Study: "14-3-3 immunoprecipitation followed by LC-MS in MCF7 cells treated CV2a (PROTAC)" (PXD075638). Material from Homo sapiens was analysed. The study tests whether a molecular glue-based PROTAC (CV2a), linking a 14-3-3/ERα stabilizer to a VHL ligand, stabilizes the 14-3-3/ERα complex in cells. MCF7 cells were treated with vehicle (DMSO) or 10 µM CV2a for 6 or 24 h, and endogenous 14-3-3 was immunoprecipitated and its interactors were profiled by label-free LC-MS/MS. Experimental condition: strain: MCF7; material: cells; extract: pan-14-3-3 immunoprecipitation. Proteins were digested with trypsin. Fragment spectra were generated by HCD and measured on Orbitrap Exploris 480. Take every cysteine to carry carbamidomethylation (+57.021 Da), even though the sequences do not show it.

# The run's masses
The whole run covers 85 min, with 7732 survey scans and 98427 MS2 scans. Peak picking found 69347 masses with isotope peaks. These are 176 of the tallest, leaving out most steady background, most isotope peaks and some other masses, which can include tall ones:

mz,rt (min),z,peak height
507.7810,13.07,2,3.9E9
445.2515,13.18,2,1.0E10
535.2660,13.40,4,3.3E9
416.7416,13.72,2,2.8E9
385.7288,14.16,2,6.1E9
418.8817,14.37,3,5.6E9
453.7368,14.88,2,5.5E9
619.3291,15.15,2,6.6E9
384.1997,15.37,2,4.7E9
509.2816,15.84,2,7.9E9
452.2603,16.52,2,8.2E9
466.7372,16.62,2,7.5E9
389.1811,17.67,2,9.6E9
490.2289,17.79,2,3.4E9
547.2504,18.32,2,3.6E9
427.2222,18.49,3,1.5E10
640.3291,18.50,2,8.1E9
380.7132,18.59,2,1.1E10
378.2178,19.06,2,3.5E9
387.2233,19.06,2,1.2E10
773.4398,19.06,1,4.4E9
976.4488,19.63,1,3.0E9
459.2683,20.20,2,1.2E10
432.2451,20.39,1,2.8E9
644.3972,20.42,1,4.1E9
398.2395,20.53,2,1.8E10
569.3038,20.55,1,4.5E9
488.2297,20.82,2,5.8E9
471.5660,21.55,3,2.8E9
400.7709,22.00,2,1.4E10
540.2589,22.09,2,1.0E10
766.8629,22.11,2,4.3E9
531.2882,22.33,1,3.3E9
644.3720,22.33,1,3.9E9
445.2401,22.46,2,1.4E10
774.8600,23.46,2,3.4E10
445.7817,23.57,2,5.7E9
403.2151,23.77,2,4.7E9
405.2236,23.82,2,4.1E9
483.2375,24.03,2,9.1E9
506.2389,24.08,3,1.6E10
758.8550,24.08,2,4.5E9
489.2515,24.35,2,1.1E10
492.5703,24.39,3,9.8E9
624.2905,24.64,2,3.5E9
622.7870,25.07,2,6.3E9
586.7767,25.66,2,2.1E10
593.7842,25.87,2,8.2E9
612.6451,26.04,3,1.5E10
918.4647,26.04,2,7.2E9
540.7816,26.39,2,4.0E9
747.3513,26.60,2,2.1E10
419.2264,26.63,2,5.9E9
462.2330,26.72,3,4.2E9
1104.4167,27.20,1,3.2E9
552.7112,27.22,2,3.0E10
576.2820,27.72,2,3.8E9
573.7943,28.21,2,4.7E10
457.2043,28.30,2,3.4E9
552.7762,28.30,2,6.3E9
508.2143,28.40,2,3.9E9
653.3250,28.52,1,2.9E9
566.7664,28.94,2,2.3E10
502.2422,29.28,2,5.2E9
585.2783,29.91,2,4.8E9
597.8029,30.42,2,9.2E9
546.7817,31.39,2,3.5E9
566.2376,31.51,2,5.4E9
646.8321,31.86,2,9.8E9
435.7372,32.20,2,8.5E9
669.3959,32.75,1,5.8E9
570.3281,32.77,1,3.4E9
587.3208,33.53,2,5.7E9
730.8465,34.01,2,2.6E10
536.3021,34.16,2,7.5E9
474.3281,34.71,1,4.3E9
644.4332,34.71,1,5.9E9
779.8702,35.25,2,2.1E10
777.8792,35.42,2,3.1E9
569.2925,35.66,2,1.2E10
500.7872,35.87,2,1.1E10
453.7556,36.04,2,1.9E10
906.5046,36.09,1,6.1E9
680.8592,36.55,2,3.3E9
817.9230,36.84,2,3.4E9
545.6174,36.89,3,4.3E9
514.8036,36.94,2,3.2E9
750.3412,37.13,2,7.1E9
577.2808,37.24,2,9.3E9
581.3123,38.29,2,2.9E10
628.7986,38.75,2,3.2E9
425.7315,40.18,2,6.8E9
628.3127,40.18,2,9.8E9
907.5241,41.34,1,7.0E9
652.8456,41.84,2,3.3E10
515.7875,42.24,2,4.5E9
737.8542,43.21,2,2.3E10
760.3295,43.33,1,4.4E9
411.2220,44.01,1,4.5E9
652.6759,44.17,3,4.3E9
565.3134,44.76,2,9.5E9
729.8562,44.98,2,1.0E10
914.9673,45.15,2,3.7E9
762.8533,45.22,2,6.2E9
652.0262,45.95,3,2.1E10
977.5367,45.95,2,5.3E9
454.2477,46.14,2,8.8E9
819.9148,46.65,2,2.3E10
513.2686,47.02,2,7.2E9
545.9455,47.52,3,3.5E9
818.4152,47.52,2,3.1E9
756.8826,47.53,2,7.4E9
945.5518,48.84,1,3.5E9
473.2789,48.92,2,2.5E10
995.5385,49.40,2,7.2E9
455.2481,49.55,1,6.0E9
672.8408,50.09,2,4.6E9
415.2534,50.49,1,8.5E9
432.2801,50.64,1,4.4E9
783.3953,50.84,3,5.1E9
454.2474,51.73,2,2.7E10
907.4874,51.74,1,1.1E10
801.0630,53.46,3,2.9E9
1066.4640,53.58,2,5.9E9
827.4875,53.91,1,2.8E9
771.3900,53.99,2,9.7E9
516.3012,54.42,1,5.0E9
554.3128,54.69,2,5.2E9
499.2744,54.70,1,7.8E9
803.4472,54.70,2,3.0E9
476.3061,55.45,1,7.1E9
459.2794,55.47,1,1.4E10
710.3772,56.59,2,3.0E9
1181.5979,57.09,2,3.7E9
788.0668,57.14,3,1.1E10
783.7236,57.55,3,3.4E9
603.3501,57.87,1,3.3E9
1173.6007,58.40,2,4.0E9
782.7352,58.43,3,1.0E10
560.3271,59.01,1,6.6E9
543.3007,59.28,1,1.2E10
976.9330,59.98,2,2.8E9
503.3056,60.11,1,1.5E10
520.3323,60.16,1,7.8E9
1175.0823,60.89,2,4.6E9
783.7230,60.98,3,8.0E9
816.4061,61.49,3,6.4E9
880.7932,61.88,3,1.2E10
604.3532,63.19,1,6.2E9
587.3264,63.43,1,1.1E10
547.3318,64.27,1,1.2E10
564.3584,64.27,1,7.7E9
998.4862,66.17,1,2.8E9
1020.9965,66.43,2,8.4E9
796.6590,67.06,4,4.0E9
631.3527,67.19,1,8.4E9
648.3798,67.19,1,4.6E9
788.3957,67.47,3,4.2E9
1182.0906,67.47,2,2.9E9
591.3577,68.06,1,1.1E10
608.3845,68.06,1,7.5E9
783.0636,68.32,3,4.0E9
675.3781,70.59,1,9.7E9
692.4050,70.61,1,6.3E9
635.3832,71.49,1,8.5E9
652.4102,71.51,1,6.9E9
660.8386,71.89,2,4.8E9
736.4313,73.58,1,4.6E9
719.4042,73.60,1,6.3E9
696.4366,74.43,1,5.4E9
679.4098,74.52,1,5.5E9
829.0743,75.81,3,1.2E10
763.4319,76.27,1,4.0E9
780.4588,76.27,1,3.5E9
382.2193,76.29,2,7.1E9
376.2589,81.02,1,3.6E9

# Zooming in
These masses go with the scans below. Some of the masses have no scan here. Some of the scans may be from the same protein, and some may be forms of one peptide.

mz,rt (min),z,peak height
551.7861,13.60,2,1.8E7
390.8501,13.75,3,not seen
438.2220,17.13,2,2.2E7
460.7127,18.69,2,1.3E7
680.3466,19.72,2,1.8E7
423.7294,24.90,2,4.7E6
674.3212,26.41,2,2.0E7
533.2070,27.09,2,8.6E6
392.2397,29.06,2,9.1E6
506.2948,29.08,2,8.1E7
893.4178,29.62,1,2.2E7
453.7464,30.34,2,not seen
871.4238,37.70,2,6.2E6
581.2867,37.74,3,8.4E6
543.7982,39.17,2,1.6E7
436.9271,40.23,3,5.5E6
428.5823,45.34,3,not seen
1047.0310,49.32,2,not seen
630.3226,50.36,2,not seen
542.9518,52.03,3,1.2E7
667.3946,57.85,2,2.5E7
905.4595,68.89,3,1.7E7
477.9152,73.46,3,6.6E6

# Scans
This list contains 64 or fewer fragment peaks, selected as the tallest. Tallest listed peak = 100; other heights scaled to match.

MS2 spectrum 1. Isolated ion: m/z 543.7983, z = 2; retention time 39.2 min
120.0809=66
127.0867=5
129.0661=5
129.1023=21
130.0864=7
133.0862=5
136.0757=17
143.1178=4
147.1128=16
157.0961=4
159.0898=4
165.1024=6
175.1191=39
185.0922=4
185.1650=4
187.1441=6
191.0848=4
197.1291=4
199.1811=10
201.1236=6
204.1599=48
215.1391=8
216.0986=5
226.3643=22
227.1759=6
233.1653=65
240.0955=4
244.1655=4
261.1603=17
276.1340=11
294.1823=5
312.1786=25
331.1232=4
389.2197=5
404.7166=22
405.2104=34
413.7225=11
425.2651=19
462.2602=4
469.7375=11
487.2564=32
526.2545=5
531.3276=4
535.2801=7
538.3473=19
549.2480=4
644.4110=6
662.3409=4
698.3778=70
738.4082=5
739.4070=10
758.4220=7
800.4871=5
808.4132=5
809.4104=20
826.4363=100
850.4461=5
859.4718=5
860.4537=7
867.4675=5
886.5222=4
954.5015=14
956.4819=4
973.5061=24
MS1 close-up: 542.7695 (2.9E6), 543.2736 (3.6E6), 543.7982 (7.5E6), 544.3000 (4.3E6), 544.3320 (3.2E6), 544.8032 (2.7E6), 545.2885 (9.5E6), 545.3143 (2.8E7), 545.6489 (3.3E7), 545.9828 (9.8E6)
Assigned peaks: 175.12: y1+; 312.18: y2+; 425.27: y3+; 538.35: y4+; 698.38: y5+; 826.44: y6+; 413.72: y6++; 973.51: y7+; 487.26: y7++; 261.16: b2+; 389.22: b3+; 549.25: b4+; 662.34: b5+; 809.41: y6-NH3+; 405.21: y6-NH3++; 956.48: y7-NH3+; 233.17: a2+; 535.28: prec-NH3++; 199.18: int LL-CO; 227.18: int LL; 276.13: int FQ; 120.08: imm F
Candidate: LFQCLLHR, probability 99%
Source protein: X-ray repair cross-complementing protein 5 (XRCC5, P13010)

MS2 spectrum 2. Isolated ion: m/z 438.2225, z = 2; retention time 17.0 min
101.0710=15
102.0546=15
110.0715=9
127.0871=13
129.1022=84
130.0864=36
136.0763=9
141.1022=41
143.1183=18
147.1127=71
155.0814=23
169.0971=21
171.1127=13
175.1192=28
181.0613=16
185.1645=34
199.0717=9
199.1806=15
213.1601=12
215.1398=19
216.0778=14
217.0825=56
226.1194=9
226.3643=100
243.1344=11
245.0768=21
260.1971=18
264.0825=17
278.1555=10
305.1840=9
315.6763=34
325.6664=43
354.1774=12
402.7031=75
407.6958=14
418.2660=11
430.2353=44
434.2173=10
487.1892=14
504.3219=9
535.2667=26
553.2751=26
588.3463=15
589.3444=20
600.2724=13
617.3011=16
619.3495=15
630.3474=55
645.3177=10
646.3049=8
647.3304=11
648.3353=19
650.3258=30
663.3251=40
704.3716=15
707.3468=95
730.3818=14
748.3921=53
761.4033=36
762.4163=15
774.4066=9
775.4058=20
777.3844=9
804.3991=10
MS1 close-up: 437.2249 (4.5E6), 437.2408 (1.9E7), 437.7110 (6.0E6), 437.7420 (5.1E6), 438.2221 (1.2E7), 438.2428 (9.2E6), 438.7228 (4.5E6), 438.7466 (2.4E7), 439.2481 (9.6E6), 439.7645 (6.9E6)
Assigned peaks: 175.12: y1+; 553.28: y5+; 650.33: y6+; 325.67: y6++; 707.35: y7+; 354.18: y7++; 804.40: y8+; 402.70: y8++; 169.10: b2+; 226.12: b3+; 535.27: y5-H2O+; 141.10: a2+
Candidate: APGPGFSSR, probability 99%
Source protein: Keratin, type II cytoskeletal 80 (KRT80, Q6KB66) (or a close relative), a common contaminant
Looks chimeric with: KEDMLLK/2 at m/z 438.75, with 147.11: y1+; 260.20: y2+; 504.32: y4+; 619.35: y5+; 730.38: b6+; 748.39: y6+

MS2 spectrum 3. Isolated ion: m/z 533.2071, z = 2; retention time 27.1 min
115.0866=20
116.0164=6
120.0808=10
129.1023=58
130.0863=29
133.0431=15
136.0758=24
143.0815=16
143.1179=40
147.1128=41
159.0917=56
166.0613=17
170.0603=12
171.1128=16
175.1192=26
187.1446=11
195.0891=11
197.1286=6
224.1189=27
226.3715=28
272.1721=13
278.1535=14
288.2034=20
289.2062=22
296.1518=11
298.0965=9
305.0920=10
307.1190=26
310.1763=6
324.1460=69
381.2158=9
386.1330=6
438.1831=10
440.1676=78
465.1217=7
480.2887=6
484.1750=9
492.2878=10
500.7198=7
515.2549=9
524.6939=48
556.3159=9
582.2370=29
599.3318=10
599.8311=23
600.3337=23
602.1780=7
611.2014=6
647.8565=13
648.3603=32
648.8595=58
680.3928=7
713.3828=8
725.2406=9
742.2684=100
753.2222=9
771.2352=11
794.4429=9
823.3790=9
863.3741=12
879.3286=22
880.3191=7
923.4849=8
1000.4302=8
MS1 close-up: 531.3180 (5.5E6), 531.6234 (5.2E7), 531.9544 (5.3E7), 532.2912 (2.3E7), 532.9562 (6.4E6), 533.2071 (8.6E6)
Assigned peaks: 147.11: y1+; 278.15: y2+; 438.18: y3+; 582.24: y5+; 742.27: y6+; 879.33: y7+; 440.17: y7++; 324.15: b2+; 484.18: b3+; 129.10: y1-H2O+; 130.09: y1-NH3+; 725.24: y6-NH3+; 296.15: a2+; 524.69: prec-NH3++; 298.10: int HC; 305.09: int CGS; 465.12: int CGSC; 133.04: imm C(cam); 159.09: imm W
Candidate: WHCGSCMK, probability 99%
Source protein: Large ribosomal subunit protein eL43 (RPL37A, P61513)

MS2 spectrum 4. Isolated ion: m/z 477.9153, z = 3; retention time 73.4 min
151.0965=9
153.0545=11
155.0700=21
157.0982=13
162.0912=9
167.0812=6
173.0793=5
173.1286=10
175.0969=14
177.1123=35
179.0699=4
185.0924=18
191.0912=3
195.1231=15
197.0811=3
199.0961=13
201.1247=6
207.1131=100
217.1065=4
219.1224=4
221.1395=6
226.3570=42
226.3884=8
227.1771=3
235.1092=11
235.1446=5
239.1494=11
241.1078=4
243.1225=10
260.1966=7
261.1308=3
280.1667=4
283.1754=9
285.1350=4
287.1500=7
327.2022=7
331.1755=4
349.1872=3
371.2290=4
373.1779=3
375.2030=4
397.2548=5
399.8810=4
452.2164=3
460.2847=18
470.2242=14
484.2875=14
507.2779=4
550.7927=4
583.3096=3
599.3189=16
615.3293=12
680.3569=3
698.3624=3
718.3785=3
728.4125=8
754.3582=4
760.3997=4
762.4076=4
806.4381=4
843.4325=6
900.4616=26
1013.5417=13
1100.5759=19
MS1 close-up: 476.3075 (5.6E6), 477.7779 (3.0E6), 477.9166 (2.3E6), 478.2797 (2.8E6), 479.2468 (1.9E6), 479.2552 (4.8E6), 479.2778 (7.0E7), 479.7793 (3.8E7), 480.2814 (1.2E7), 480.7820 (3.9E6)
Assigned peaks: 260.20: y2+; 397.25: y3+; 484.29: y4+; 615.33: y5+; 728.41: y6+; 843.43: y7+; 900.46: y8+; 1013.54: y9+; 507.28: y9++; 1100.58: y10+; 550.79: y10++; 599.32: y11++; 399.88: y11+++; 235.11: b2+; 207.11: a2+; 470.22: int PSLGD; 583.31: int PSLGDL
Candidate: SFPSLGDLMSHLK, probability 99%
Source protein: Tyrosine-protein kinase JAK1 (JAK1, P23458)

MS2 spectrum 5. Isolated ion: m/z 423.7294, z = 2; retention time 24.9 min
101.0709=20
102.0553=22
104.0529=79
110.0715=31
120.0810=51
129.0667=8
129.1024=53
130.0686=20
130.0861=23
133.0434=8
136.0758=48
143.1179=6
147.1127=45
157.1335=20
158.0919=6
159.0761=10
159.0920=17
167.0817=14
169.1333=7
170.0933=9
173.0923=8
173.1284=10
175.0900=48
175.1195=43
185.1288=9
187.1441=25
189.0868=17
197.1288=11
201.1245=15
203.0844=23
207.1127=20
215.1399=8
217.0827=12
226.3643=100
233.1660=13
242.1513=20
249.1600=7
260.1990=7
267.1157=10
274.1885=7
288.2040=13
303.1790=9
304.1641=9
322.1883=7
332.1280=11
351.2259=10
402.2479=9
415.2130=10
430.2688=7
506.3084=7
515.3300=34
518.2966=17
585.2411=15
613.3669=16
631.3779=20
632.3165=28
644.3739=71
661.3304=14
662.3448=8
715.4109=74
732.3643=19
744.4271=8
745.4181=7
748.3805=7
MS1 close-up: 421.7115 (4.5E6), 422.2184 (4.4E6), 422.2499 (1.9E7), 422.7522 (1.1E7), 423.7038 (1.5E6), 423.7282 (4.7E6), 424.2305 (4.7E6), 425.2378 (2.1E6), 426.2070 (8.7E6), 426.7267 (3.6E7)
Assigned peaks: 175.12: y1+; 274.19: y2+; 402.25: y3+; 515.33: y4+; 644.37: y5+; 715.41: y6+; 203.08: b2+; 332.13: b3+; 158.09: y1-NH3+; 175.09: a2+; 415.21: prec-NH3++; 101.07: imm Q; 102.06: imm E; 104.05: imm M
Candidate: MAELQVR, probability 99%
Source protein: Rho guanine nucleotide exchange factor 19 (ARHGEF19, Q8IW93)

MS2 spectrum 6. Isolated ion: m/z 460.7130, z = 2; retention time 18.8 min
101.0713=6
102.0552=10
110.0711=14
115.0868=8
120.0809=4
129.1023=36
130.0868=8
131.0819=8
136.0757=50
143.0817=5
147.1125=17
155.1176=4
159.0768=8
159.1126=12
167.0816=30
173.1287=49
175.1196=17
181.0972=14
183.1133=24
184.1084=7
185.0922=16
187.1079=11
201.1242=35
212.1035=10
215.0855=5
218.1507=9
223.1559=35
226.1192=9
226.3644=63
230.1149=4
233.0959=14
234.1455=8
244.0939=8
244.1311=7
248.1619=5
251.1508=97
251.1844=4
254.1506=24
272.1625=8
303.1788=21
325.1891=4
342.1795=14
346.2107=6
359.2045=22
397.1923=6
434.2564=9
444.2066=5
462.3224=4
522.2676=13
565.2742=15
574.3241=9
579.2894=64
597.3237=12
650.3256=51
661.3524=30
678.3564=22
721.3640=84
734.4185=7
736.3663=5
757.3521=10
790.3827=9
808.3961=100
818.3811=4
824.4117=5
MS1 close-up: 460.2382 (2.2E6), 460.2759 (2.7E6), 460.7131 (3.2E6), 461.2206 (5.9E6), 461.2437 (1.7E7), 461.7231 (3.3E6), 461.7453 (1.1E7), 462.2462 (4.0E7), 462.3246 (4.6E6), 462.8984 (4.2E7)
Assigned peaks: 147.11: y1+; 234.15: y2+; 434.26: y4+; 597.32: y5+; 757.35: y6+; 129.10: y1-H2O+; 130.09: y1-NH3+; 136.08: imm Y
Candidate: YCYTVSK, probability 90%
Source protein: Regulator of microtubule dynamics protein 2 (RMDN2, Q96LZ7)
Looks chimeric with: ISAAGYPSR/2 at m/z 461.24, with 175.12: y1+; 201.12: b2+; 359.20: y3+; 522.27: y4+; 579.29: y5+; 650.33: y6+; 721.36: y7+; 808.40: y8+

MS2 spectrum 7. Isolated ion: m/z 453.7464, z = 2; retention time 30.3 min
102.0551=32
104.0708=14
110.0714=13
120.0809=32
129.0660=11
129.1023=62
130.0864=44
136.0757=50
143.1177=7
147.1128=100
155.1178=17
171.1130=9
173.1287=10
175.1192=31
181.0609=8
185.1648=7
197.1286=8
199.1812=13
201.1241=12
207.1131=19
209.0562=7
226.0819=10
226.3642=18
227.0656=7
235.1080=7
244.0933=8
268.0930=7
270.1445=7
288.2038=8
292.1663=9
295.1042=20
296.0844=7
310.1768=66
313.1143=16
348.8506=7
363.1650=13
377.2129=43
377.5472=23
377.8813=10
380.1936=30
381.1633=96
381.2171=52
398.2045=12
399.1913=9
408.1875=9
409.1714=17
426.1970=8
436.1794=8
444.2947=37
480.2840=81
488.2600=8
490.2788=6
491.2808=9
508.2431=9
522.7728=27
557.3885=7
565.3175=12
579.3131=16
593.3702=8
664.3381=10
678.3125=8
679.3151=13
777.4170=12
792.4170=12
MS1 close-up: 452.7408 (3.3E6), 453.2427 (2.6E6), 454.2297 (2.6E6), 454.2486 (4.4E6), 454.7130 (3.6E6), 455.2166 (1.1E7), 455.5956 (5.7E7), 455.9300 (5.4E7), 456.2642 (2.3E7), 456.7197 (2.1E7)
Assigned peaks: no ion series assigned
Candidate: unassigned

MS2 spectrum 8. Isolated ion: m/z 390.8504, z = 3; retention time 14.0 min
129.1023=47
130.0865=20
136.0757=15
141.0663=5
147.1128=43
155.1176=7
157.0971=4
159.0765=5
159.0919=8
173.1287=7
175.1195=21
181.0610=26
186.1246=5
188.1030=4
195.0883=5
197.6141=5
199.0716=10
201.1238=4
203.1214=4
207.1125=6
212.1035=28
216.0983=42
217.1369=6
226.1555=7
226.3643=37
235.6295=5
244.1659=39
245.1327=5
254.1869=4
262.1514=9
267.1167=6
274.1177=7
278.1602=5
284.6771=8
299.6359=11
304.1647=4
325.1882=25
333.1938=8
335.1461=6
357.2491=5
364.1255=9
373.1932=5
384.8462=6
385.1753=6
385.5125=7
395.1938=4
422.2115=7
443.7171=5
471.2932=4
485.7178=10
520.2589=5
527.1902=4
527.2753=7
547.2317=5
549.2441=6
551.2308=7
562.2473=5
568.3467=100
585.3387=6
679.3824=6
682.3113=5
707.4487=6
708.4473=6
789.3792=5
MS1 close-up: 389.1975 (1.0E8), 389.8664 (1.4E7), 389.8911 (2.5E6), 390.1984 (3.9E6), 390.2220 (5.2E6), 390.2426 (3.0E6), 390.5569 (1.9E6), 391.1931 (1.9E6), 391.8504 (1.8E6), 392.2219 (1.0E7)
Assigned peaks: 147.11: y1+; 333.19: y2+; 235.63: y3++; 527.28: y4+; 129.10: y1-H2O+; 130.09: y1-NH3+; 364.13: b3-H2O+; 527.19: b4-H2O+; 384.85: prec-H2O+++; 385.18: prec-NH3+++; 136.08: imm Y; 159.09: imm W; 385.51: prec-NH3+++ iso1
Candidate: EDHYVGHWK, probability 98%
Source protein: Alsin (ALS2, Q96Q42)

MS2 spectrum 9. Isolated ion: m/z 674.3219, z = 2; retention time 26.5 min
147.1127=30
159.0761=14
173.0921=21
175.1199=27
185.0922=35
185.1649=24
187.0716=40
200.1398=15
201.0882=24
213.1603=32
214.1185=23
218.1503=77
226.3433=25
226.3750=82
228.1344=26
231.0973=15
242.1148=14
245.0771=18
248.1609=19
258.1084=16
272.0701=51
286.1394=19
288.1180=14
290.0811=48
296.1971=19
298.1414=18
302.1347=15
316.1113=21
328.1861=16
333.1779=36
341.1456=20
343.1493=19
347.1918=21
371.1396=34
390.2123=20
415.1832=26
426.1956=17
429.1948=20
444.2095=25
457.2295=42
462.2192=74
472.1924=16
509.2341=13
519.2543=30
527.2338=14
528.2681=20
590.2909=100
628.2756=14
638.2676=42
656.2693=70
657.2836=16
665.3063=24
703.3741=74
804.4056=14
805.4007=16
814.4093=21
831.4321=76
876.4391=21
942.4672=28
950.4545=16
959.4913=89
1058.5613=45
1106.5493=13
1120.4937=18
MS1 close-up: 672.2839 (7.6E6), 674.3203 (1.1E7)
Assigned peaks: 175.12: y1+; 390.21: y3+; 519.25: y4+; 590.29: y5+; 703.37: y6+; 831.43: y7+; 959.49: y8+; 1058.56: y9+; 290.08: b2+; 814.41: y7-NH3+; 942.47: y8-NH3+; 272.07: b2-H2O+; 371.14: b3-H2O+
Candidate: ECVQQLAENTR, probability 99%
Source protein: Serine palmitoyltransferase 2 (SPTLC2, O15270)

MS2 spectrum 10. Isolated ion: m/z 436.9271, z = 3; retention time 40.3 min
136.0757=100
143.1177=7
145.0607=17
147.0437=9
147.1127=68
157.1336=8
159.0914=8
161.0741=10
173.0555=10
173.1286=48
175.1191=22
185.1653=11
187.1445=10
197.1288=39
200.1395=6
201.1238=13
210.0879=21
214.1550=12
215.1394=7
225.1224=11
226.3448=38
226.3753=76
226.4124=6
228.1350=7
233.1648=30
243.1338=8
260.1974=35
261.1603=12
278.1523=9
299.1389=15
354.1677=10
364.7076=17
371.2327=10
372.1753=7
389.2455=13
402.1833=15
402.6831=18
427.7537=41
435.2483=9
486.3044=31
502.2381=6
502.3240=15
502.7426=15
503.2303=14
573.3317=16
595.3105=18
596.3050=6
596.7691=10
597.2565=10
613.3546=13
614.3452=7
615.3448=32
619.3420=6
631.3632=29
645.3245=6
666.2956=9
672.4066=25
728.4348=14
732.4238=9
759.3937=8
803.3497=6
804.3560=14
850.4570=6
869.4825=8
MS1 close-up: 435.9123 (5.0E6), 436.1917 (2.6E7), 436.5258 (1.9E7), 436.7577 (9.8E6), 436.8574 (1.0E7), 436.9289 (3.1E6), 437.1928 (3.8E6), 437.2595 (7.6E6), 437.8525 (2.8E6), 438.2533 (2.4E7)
Assigned peaks: 147.11: y1+; 619.34: y6+; 732.42: y7+; 869.48: y8+; 435.25: y8++; 185.17: a2+
Candidate: VLNLHLLNSGTK, probability 90%
Source protein: Transmembrane protein 131 (TMEM131, Q92545)

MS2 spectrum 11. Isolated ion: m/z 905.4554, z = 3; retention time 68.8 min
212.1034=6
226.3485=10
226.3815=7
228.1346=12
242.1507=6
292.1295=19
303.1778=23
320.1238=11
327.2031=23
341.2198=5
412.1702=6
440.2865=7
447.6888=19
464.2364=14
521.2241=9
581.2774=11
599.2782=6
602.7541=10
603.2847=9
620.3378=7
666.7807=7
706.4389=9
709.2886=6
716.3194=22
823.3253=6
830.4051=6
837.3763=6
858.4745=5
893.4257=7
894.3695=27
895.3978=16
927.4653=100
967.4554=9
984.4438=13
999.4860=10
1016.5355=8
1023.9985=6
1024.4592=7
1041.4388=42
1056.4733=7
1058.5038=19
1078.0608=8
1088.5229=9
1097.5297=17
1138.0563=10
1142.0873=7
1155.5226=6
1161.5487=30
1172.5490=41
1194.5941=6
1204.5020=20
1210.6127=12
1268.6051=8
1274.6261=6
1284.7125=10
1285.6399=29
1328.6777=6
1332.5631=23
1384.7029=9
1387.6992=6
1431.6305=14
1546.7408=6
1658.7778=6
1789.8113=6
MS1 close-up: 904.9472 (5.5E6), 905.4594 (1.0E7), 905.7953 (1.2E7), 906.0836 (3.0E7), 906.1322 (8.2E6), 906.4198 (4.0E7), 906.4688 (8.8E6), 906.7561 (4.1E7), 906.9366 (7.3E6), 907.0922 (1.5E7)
Assigned peaks: 620.34: y6+; 1161.55: y10+; 581.28: y10++; 1274.63: y11+; 1546.74: y14+; 967.46: y17++; 1024.00: y18++; 1088.52: y19++; 1138.06: y20++; 1194.59: y21++; 327.20: b3+; 440.29: b4+; 893.43: y16-NH3++
Candidate: VVQIVEIMQQGSQLPCFHGSSTIR, probability 90%
Source protein: Phosphatidylinositol 4-kinase beta (PI4KB, Q9UBF8)

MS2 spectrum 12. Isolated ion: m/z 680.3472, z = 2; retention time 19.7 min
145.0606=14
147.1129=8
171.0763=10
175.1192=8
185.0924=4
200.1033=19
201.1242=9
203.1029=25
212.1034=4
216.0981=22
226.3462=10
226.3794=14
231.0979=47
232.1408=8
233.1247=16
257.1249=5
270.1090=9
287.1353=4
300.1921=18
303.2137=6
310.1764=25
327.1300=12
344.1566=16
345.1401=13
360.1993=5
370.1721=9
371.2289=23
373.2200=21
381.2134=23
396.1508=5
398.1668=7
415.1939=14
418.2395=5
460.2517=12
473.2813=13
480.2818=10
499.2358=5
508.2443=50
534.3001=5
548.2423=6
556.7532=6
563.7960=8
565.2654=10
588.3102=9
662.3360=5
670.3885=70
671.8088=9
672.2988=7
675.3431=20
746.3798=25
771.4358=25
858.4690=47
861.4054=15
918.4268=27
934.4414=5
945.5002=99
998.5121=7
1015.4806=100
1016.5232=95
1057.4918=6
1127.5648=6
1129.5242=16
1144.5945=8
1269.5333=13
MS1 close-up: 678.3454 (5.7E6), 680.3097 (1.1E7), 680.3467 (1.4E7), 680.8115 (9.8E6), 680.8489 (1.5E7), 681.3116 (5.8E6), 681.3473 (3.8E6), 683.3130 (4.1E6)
Assigned peaks: 175.12: y1+; 373.22: y3+; 460.25: y4+; 670.39: y6+; 771.44: y7+; 858.47: y8+; 945.50: y9+; 1144.59: y11+; 145.06: b2+; 216.10: b3+; 344.16: b4+; 415.19: b5+; 1127.56: y11-NH3+; 563.80: y11-H2O++; 327.13: b4-NH3+; 398.17: b5-NH3+; 672.30: b8-H2O+; 185.09: int SP; 200.10: int AQ; 201.12: int LS; 257.12: int GAQ; 287.14: int QAS
Candidate: SGAQASSTPLSPTR, probability 99%
Source protein: Prelamin-A/C (LMNA, P02545)
Looks chimeric with: TENPGDASDLQGR/2 at m/z 680.31, with 231.10: b2+; 232.14: y2+; 345.14: b3+; 360.20: y3+; 473.28: y4+; 588.31: y5+; 675.34: y6+; 746.38: y7+; 861.41: y8+; 918.43: y9+; 1015.48: y10+; 1129.52: y11+

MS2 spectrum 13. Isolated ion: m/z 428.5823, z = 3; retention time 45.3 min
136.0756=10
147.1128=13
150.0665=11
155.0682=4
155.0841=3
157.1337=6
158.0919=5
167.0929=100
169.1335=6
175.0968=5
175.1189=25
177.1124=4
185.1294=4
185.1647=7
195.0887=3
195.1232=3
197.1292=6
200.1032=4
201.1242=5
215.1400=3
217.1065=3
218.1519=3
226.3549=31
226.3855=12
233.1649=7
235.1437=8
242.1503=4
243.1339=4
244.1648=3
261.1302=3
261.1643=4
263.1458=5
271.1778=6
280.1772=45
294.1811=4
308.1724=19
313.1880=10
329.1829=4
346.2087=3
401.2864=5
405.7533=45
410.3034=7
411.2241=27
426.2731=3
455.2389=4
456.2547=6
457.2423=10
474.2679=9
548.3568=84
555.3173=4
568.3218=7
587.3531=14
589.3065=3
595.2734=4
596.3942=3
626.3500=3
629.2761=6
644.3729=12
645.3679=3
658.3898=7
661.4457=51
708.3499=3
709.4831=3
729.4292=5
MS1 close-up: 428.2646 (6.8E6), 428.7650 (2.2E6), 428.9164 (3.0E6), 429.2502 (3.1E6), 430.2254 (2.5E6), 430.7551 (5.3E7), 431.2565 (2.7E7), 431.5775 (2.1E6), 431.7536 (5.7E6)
Assigned peaks: 147.11: y1+; 218.15: y2+; 346.21: y3+; 474.27: y4+; 587.35: y5+; 294.18: y5++; 658.39: y6+; 729.43: y7+; 185.13: b2+; 313.19: b3+; 426.27: b4+; 555.32: b5+; 626.35: b6+; 201.12: y2-NH3+; 329.18: y3-NH3+; 456.25: y4-H2O+; 457.24: y4-NH3+; 157.13: a2+
Candidate: LAQLEAALQQAK, probability 90%
Source protein: Keratin, type II cytoskeletal 80 (KRT80, Q6KB66) (or a close relative), a common contaminant

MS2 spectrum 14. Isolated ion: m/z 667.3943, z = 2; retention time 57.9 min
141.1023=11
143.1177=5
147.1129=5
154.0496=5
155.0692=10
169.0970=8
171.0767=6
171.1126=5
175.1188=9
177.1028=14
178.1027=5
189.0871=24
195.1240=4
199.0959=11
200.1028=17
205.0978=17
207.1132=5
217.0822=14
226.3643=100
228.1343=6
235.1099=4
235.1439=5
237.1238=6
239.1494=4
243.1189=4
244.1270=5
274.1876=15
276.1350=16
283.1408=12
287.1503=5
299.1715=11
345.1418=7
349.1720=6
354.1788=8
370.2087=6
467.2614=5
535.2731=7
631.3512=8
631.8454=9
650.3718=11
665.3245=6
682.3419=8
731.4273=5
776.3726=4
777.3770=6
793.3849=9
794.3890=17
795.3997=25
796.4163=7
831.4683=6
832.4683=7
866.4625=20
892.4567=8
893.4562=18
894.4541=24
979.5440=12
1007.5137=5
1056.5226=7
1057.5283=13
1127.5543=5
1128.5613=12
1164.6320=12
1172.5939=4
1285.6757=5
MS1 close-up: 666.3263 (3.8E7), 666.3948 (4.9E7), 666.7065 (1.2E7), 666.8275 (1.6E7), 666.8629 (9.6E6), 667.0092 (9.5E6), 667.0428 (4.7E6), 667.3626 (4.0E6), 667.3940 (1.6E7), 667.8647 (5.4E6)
Assigned peaks: no ion series assigned
Candidate: unassigned
Part of the spectrum fits: APGQLALFSVSDK/2 at m/z 666.86, with 147.11: y1+; 169.10: b2+; 349.17: y3+; 354.18: b4+; 467.26: b5+; 535.27: y5+; 682.34: y6+; 866.46: y8+; 979.54: y9+; 1164.63: y11+

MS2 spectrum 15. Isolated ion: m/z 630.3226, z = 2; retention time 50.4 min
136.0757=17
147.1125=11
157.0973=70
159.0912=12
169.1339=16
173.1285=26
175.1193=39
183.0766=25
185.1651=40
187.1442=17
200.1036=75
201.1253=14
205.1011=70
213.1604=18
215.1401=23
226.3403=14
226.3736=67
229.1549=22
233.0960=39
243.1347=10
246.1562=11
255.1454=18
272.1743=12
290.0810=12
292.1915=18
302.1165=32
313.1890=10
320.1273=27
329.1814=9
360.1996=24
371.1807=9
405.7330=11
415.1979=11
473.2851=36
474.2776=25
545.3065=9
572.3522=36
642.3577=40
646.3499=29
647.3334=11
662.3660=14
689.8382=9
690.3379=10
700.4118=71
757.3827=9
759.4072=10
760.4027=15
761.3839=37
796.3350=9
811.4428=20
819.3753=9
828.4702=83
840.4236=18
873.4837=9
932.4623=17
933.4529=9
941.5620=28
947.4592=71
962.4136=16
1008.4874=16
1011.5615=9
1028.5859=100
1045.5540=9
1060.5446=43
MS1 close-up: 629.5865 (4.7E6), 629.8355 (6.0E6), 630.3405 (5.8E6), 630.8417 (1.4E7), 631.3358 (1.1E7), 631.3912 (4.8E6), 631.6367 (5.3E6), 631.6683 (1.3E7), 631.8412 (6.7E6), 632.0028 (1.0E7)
Assigned peaks: 175.12: y1+; 545.31: y5+; 646.35: y6+; 761.38: y7+; 947.46: y8+; 1060.54: y9+; 200.10: b2+; 313.19: b3+; 183.08: b2-NH3+; 415.20: int IWD; 159.09: imm W
Candidate: AQIWDTAGLER, probability 95%
Source protein: Ras-related protein Rab-25 (RAB25, P57735)
Looks chimeric with: TMSLQQVINAR/2 at m/z 630.84, with 233.10: b2+; 246.16: y2+; 320.13: b3+; 360.20: y3+; 473.29: y4+; 572.35: y5+; 700.41: y6+; 828.47: y7+; 1028.59: y9+

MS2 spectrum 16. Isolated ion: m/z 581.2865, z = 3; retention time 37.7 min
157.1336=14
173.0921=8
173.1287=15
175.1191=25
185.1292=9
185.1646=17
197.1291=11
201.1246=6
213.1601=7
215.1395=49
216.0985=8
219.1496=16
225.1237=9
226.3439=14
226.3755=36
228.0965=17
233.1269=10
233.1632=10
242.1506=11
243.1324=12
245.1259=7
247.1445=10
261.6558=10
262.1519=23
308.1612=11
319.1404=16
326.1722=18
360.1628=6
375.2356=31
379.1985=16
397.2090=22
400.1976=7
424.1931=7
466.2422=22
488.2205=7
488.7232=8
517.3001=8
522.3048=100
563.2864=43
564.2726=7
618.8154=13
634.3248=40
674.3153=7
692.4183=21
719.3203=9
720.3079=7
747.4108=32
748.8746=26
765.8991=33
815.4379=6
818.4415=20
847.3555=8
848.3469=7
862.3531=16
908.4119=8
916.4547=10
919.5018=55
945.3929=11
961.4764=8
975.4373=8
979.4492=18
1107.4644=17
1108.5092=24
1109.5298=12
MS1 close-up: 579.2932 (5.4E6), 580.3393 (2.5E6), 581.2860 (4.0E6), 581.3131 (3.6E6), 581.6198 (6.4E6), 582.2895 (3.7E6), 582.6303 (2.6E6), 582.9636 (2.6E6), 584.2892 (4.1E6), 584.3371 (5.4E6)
Assigned peaks: 175.12: y1+; 262.15: y2+; 375.24: y3+; 522.30: y4+; 261.66: y4++; 618.82: y11++; 748.87: y13++; 634.32: b6+; 1107.46: b11+; 245.13: y2-NH3+; 228.10: b3-H2O+; 488.22: b5-H2O+; 674.32: b7-NH3+
Candidate: GSTPYKGDDEGIFISR, probability 99%
Source protein: Protein scribble homolog (SCRIB, Q14160)

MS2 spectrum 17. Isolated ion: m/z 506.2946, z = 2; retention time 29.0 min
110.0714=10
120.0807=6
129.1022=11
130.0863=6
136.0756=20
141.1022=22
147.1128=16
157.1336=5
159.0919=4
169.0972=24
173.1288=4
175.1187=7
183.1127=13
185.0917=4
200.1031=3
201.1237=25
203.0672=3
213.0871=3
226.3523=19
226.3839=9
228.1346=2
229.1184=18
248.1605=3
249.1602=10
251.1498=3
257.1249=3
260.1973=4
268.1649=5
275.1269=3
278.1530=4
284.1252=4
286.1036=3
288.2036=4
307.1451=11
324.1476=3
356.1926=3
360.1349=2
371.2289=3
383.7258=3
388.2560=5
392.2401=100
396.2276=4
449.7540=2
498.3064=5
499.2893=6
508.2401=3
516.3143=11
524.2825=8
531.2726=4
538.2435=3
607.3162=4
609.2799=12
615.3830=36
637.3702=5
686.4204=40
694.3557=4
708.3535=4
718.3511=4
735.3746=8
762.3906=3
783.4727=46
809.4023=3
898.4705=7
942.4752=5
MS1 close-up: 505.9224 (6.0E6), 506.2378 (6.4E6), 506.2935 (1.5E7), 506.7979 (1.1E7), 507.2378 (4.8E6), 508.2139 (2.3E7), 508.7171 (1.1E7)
Assigned peaks: 147.11: y1+; 260.20: y2+; 388.26: y3+; 516.31: y4+; 615.38: y5+; 686.42: y6+; 783.47: y7+; 392.24: y7++; 449.75: y8++; 229.12: b2+; 129.10: y1-H2O+; 130.09: y1-NH3+; 371.23: y3-NH3+; 498.31: y4-H2O+; 499.29: y4-NH3+; 383.73: y7-NH3++; 735.37: b7-NH3+; 201.12: a2+; 141.10: int PA-CO; 169.10: int PA; 185.09: int DP-CO; 213.09: int DP; 228.13: int VQ; 257.12: int QQ; 268.16: int PAV; 284.13: int DPA; 356.19: int VQQ; 396.23: int PAVQ; 524.28: int PAVQQ; 637.37: int PAVQQL
Candidate: LDPAVQQLK, probability 99%
Source protein: Keratin, type II cytoskeletal 80 (KRT80, Q6KB66) (or a close relative), a common contaminant

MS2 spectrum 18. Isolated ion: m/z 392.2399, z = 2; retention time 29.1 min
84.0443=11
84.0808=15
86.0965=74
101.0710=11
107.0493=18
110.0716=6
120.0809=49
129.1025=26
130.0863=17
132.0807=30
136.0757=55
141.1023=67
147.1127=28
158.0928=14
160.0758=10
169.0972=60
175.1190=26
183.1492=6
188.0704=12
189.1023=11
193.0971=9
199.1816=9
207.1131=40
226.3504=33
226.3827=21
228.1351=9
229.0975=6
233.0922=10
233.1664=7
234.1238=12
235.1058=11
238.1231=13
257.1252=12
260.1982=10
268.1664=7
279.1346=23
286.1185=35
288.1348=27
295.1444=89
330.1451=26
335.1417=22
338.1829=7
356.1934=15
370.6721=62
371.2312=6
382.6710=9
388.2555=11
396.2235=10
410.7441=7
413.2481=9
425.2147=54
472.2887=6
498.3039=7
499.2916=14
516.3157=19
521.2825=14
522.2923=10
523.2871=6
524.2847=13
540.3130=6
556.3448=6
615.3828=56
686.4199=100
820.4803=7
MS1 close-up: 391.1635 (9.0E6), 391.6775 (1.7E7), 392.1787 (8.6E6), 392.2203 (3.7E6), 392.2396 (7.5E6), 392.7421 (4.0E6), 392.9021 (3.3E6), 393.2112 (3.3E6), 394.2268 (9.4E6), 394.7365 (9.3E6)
Against scan 17, the neutral mass is about 228.11 Da lighter. The two peak together, so the shorter may have broken off the longer in the ion source. The peaks in common include scan 17's y1+, y2+, y3+, y4+, y5+ and y6+.
Assigned peaks: 147.11: y1+; 260.20: y2+; 388.26: y3+; 516.32: y4+; 615.38: y5+; 686.42: y6+; 169.10: b2+; 268.17: b3+; 396.22: b4+; 524.28: b5+; 129.10: y1-H2O+; 130.09: y1-NH3+; 371.23: y3-NH3+; 498.30: y4-H2O+; 499.29: y4-NH3+; 141.10: a2+; 356.19: int VQQ; 84.04: imm Q-NH3; 84.08: imm K-NH3; 86.10: imm L/I; 101.07: imm Q
Candidate: PAVQQLK, probability 99%
Source protein: Keratin, type II cytoskeletal 80 (KRT80, Q6KB66) (or a close relative), a common contaminant

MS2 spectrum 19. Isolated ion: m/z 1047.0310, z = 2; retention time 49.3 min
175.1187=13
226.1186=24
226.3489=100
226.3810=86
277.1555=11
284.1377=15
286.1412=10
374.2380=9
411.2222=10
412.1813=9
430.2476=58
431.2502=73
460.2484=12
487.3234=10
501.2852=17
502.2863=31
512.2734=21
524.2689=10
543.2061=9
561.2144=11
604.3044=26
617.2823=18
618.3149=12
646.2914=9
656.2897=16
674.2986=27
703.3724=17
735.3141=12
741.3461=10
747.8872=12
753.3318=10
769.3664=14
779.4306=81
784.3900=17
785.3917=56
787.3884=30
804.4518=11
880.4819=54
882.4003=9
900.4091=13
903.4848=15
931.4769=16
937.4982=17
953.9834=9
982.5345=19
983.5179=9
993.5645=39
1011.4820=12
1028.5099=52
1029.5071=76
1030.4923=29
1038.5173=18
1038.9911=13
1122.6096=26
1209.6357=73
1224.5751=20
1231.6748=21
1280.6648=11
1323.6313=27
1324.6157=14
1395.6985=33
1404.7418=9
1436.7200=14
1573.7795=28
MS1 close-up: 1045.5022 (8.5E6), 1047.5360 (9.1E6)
Assigned peaks: 175.12: y1+; 804.45: y7+; 1224.58: y10+; 1323.63: y11+; 1436.72: y12+; 1573.78: y13+; 787.39: y13++; 1029.51: b8+; 1038.52: prec-NH3++
Candidate: KEYVHLVCQ[+0.9840]MRMTGAIR, probability 70%
Source protein: E3 ubiquitin-protein ligase HUWE1 (HUWE1, Q7Z6Z7), if the peptide is right

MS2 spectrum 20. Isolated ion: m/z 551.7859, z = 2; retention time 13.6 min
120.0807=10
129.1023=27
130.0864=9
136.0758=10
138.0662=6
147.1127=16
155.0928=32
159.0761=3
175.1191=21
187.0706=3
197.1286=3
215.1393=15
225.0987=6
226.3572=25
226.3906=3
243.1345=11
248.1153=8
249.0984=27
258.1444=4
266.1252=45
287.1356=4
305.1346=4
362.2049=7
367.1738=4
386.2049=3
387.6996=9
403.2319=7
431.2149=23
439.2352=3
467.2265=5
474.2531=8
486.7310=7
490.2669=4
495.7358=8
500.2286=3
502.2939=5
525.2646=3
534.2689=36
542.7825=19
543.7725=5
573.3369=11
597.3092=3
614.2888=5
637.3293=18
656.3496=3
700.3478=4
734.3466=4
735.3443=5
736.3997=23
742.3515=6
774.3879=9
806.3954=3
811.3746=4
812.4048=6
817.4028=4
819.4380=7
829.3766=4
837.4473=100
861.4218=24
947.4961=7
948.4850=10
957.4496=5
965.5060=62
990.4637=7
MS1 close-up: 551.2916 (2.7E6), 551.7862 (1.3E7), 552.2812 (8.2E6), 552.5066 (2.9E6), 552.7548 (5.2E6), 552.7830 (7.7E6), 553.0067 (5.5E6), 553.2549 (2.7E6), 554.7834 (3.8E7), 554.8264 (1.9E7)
Assigned peaks: 175.12: y1+; 403.23: y3+; 502.29: y4+; 573.34: y5+; 736.40: y6+; 837.45: y7+; 965.51: y8+; 266.13: b2+; 367.17: b3+; 700.35: b6+; 287.14: y2-NH3+; 386.20: y3-NH3+; 819.44: y7-H2O+; 947.50: y8-H2O+; 948.49: y8-NH3+; 474.25: y8-H2O++; 248.12: b2-H2O+; 249.10: b2-NH3+; 542.78: prec-H2O++; 136.08: imm Y
Candidate: HQTYAVVER, probability 99%
Source protein: Ras-related protein Rab-25 (RAB25, P57735)

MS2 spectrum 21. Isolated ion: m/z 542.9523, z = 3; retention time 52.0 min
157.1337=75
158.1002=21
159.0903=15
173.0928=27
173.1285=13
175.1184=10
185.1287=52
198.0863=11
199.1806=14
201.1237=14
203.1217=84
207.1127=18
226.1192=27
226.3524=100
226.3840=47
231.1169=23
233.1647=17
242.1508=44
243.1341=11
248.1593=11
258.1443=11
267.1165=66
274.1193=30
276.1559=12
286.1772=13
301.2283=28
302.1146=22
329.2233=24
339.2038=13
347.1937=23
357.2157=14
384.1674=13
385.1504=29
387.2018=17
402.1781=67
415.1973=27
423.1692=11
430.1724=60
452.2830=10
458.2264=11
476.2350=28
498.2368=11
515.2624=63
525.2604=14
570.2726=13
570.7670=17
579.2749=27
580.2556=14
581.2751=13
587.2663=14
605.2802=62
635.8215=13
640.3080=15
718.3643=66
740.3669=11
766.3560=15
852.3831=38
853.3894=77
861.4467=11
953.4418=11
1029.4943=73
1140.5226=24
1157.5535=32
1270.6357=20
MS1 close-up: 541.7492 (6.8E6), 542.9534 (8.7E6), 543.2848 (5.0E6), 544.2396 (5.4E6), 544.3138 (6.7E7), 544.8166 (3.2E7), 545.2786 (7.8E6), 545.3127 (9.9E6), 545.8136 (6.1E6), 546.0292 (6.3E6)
Assigned peaks: 175.12: y1+; 1270.64: y9+; 635.82: y9++; 185.13: b2+; 286.18: b3+; 357.22: b4+; 339.20: b4-H2O+; 718.36: b12-NH3++; 157.13: a2+
Candidate: ALTAEVYFLQCRR, probability 90%
Source protein: E3 ubiquitin-protein ligase DZIP3 (DZIP3, Q86Y13)

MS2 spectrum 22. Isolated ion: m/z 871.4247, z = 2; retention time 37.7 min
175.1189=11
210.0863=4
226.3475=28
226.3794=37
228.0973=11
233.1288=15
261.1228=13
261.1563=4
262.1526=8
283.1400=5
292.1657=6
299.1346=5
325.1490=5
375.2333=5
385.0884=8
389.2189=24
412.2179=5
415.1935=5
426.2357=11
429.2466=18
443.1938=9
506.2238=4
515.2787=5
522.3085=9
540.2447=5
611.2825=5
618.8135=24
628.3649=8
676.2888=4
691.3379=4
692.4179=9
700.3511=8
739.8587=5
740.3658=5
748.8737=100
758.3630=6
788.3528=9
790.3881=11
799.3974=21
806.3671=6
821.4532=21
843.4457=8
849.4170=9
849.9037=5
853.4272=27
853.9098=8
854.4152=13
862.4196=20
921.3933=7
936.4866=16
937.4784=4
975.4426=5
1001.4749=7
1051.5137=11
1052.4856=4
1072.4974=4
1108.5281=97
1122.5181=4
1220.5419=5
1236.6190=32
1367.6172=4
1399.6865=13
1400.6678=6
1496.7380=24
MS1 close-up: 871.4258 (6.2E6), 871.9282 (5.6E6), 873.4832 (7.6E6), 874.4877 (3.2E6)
Same neutral mass as scan 16, in a different charge state and at about the same time. Shared peaks include scan 16's y1+, y2+, y3+, y4+, y11++ and y13++.
Assigned peaks: 175.12: y1+; 262.15: y2+; 375.23: y3+; 522.31: y4+; 692.42: y6+; 821.45: y7+; 936.49: y8+; 1051.51: y9+; 1108.53: y10+; 1236.62: y11+; 618.81: y11++; 1399.69: y12+; 700.35: y12++; 1496.74: y13+; 748.87: y13++; 799.40: y14++; 506.22: b5+; 691.34: b7+; 806.37: b8+; 921.39: b9+; 1220.54: b12+; 1367.62: b13+; 739.86: y13-H2O++; 740.37: y13-NH3++; 790.39: y14-H2O++; 228.10: b3-H2O+; 325.15: b4-H2O+; 788.35: b8-H2O+; 862.42: prec-H2O++; 233.13: int PY-CO; 261.12: int PY; 292.17: int YK; 389.22: int PYK
Candidate: GSTPYKGDDEGIFISR, probability 99%
Source protein: Protein scribble homolog (SCRIB, Q14160)

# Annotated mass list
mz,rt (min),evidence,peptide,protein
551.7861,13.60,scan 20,HQTYAVVER,RAB25
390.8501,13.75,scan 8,EDHYVGHWK,ALS2
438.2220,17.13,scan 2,APGPGFSSR,"KRT80 (or a close relative), a contaminant"
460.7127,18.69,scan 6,YCYTVSK,RMDN2
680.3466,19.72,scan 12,SGAQASSTPLSPTR,LMNA
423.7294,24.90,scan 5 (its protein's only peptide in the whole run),MAELQVR,ARHGEF19 (rests on one peptide)
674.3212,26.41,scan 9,ECVQQLAENTR,SPTLC2
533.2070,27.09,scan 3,WHCGSCMK,RPL37A
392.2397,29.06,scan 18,PAVQQLK,"KRT80 (or a close relative), a contaminant"
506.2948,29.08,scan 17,LDPAVQQLK,"KRT80 (or a close relative), a contaminant"
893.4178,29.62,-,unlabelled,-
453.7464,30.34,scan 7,unlabelled,-
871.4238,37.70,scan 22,GSTPYKGDDEGIFISR,SCRIB
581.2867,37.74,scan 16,GSTPYKGDDEGIFISR,SCRIB
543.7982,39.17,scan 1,LFQCLLHR,XRCC5
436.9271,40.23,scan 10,VLNLHLLNSGTK,TMEM131
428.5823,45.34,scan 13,LAQLEAALQQAK,"KRT80 (or a close relative), a contaminant"
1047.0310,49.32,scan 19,KEYVHLVCQ[+0.9840]MRMTGAIR (uncertain),"HUWE1, if the peptide is right"
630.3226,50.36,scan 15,AQIWDTAGLER,RAB25
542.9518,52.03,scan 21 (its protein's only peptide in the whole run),ALTAEVYFLQCRR,DZIP3 (rests on one peptide)
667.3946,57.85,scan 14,unlabelled,-
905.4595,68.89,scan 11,VVQIVEIMQQGSQLPCFHGSSTIR,PI4KB
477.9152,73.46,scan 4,SFPSLGDLMSHLK,JAK1

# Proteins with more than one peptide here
- Scans 2, 13, 17 and 18: 4 peptides of Keratin, type II cytoskeletal 80 (KRT80, Q6KB66), a common contaminant. These scans cover residues 36-44, 72-80 and 345-356 of its 452 residues.
- Scans 15 and 20: 2 peptides of Ras-related protein Rab-25 (RAB25, P57735). These scans cover residues 63-73 and 97-105 of its 213 residues.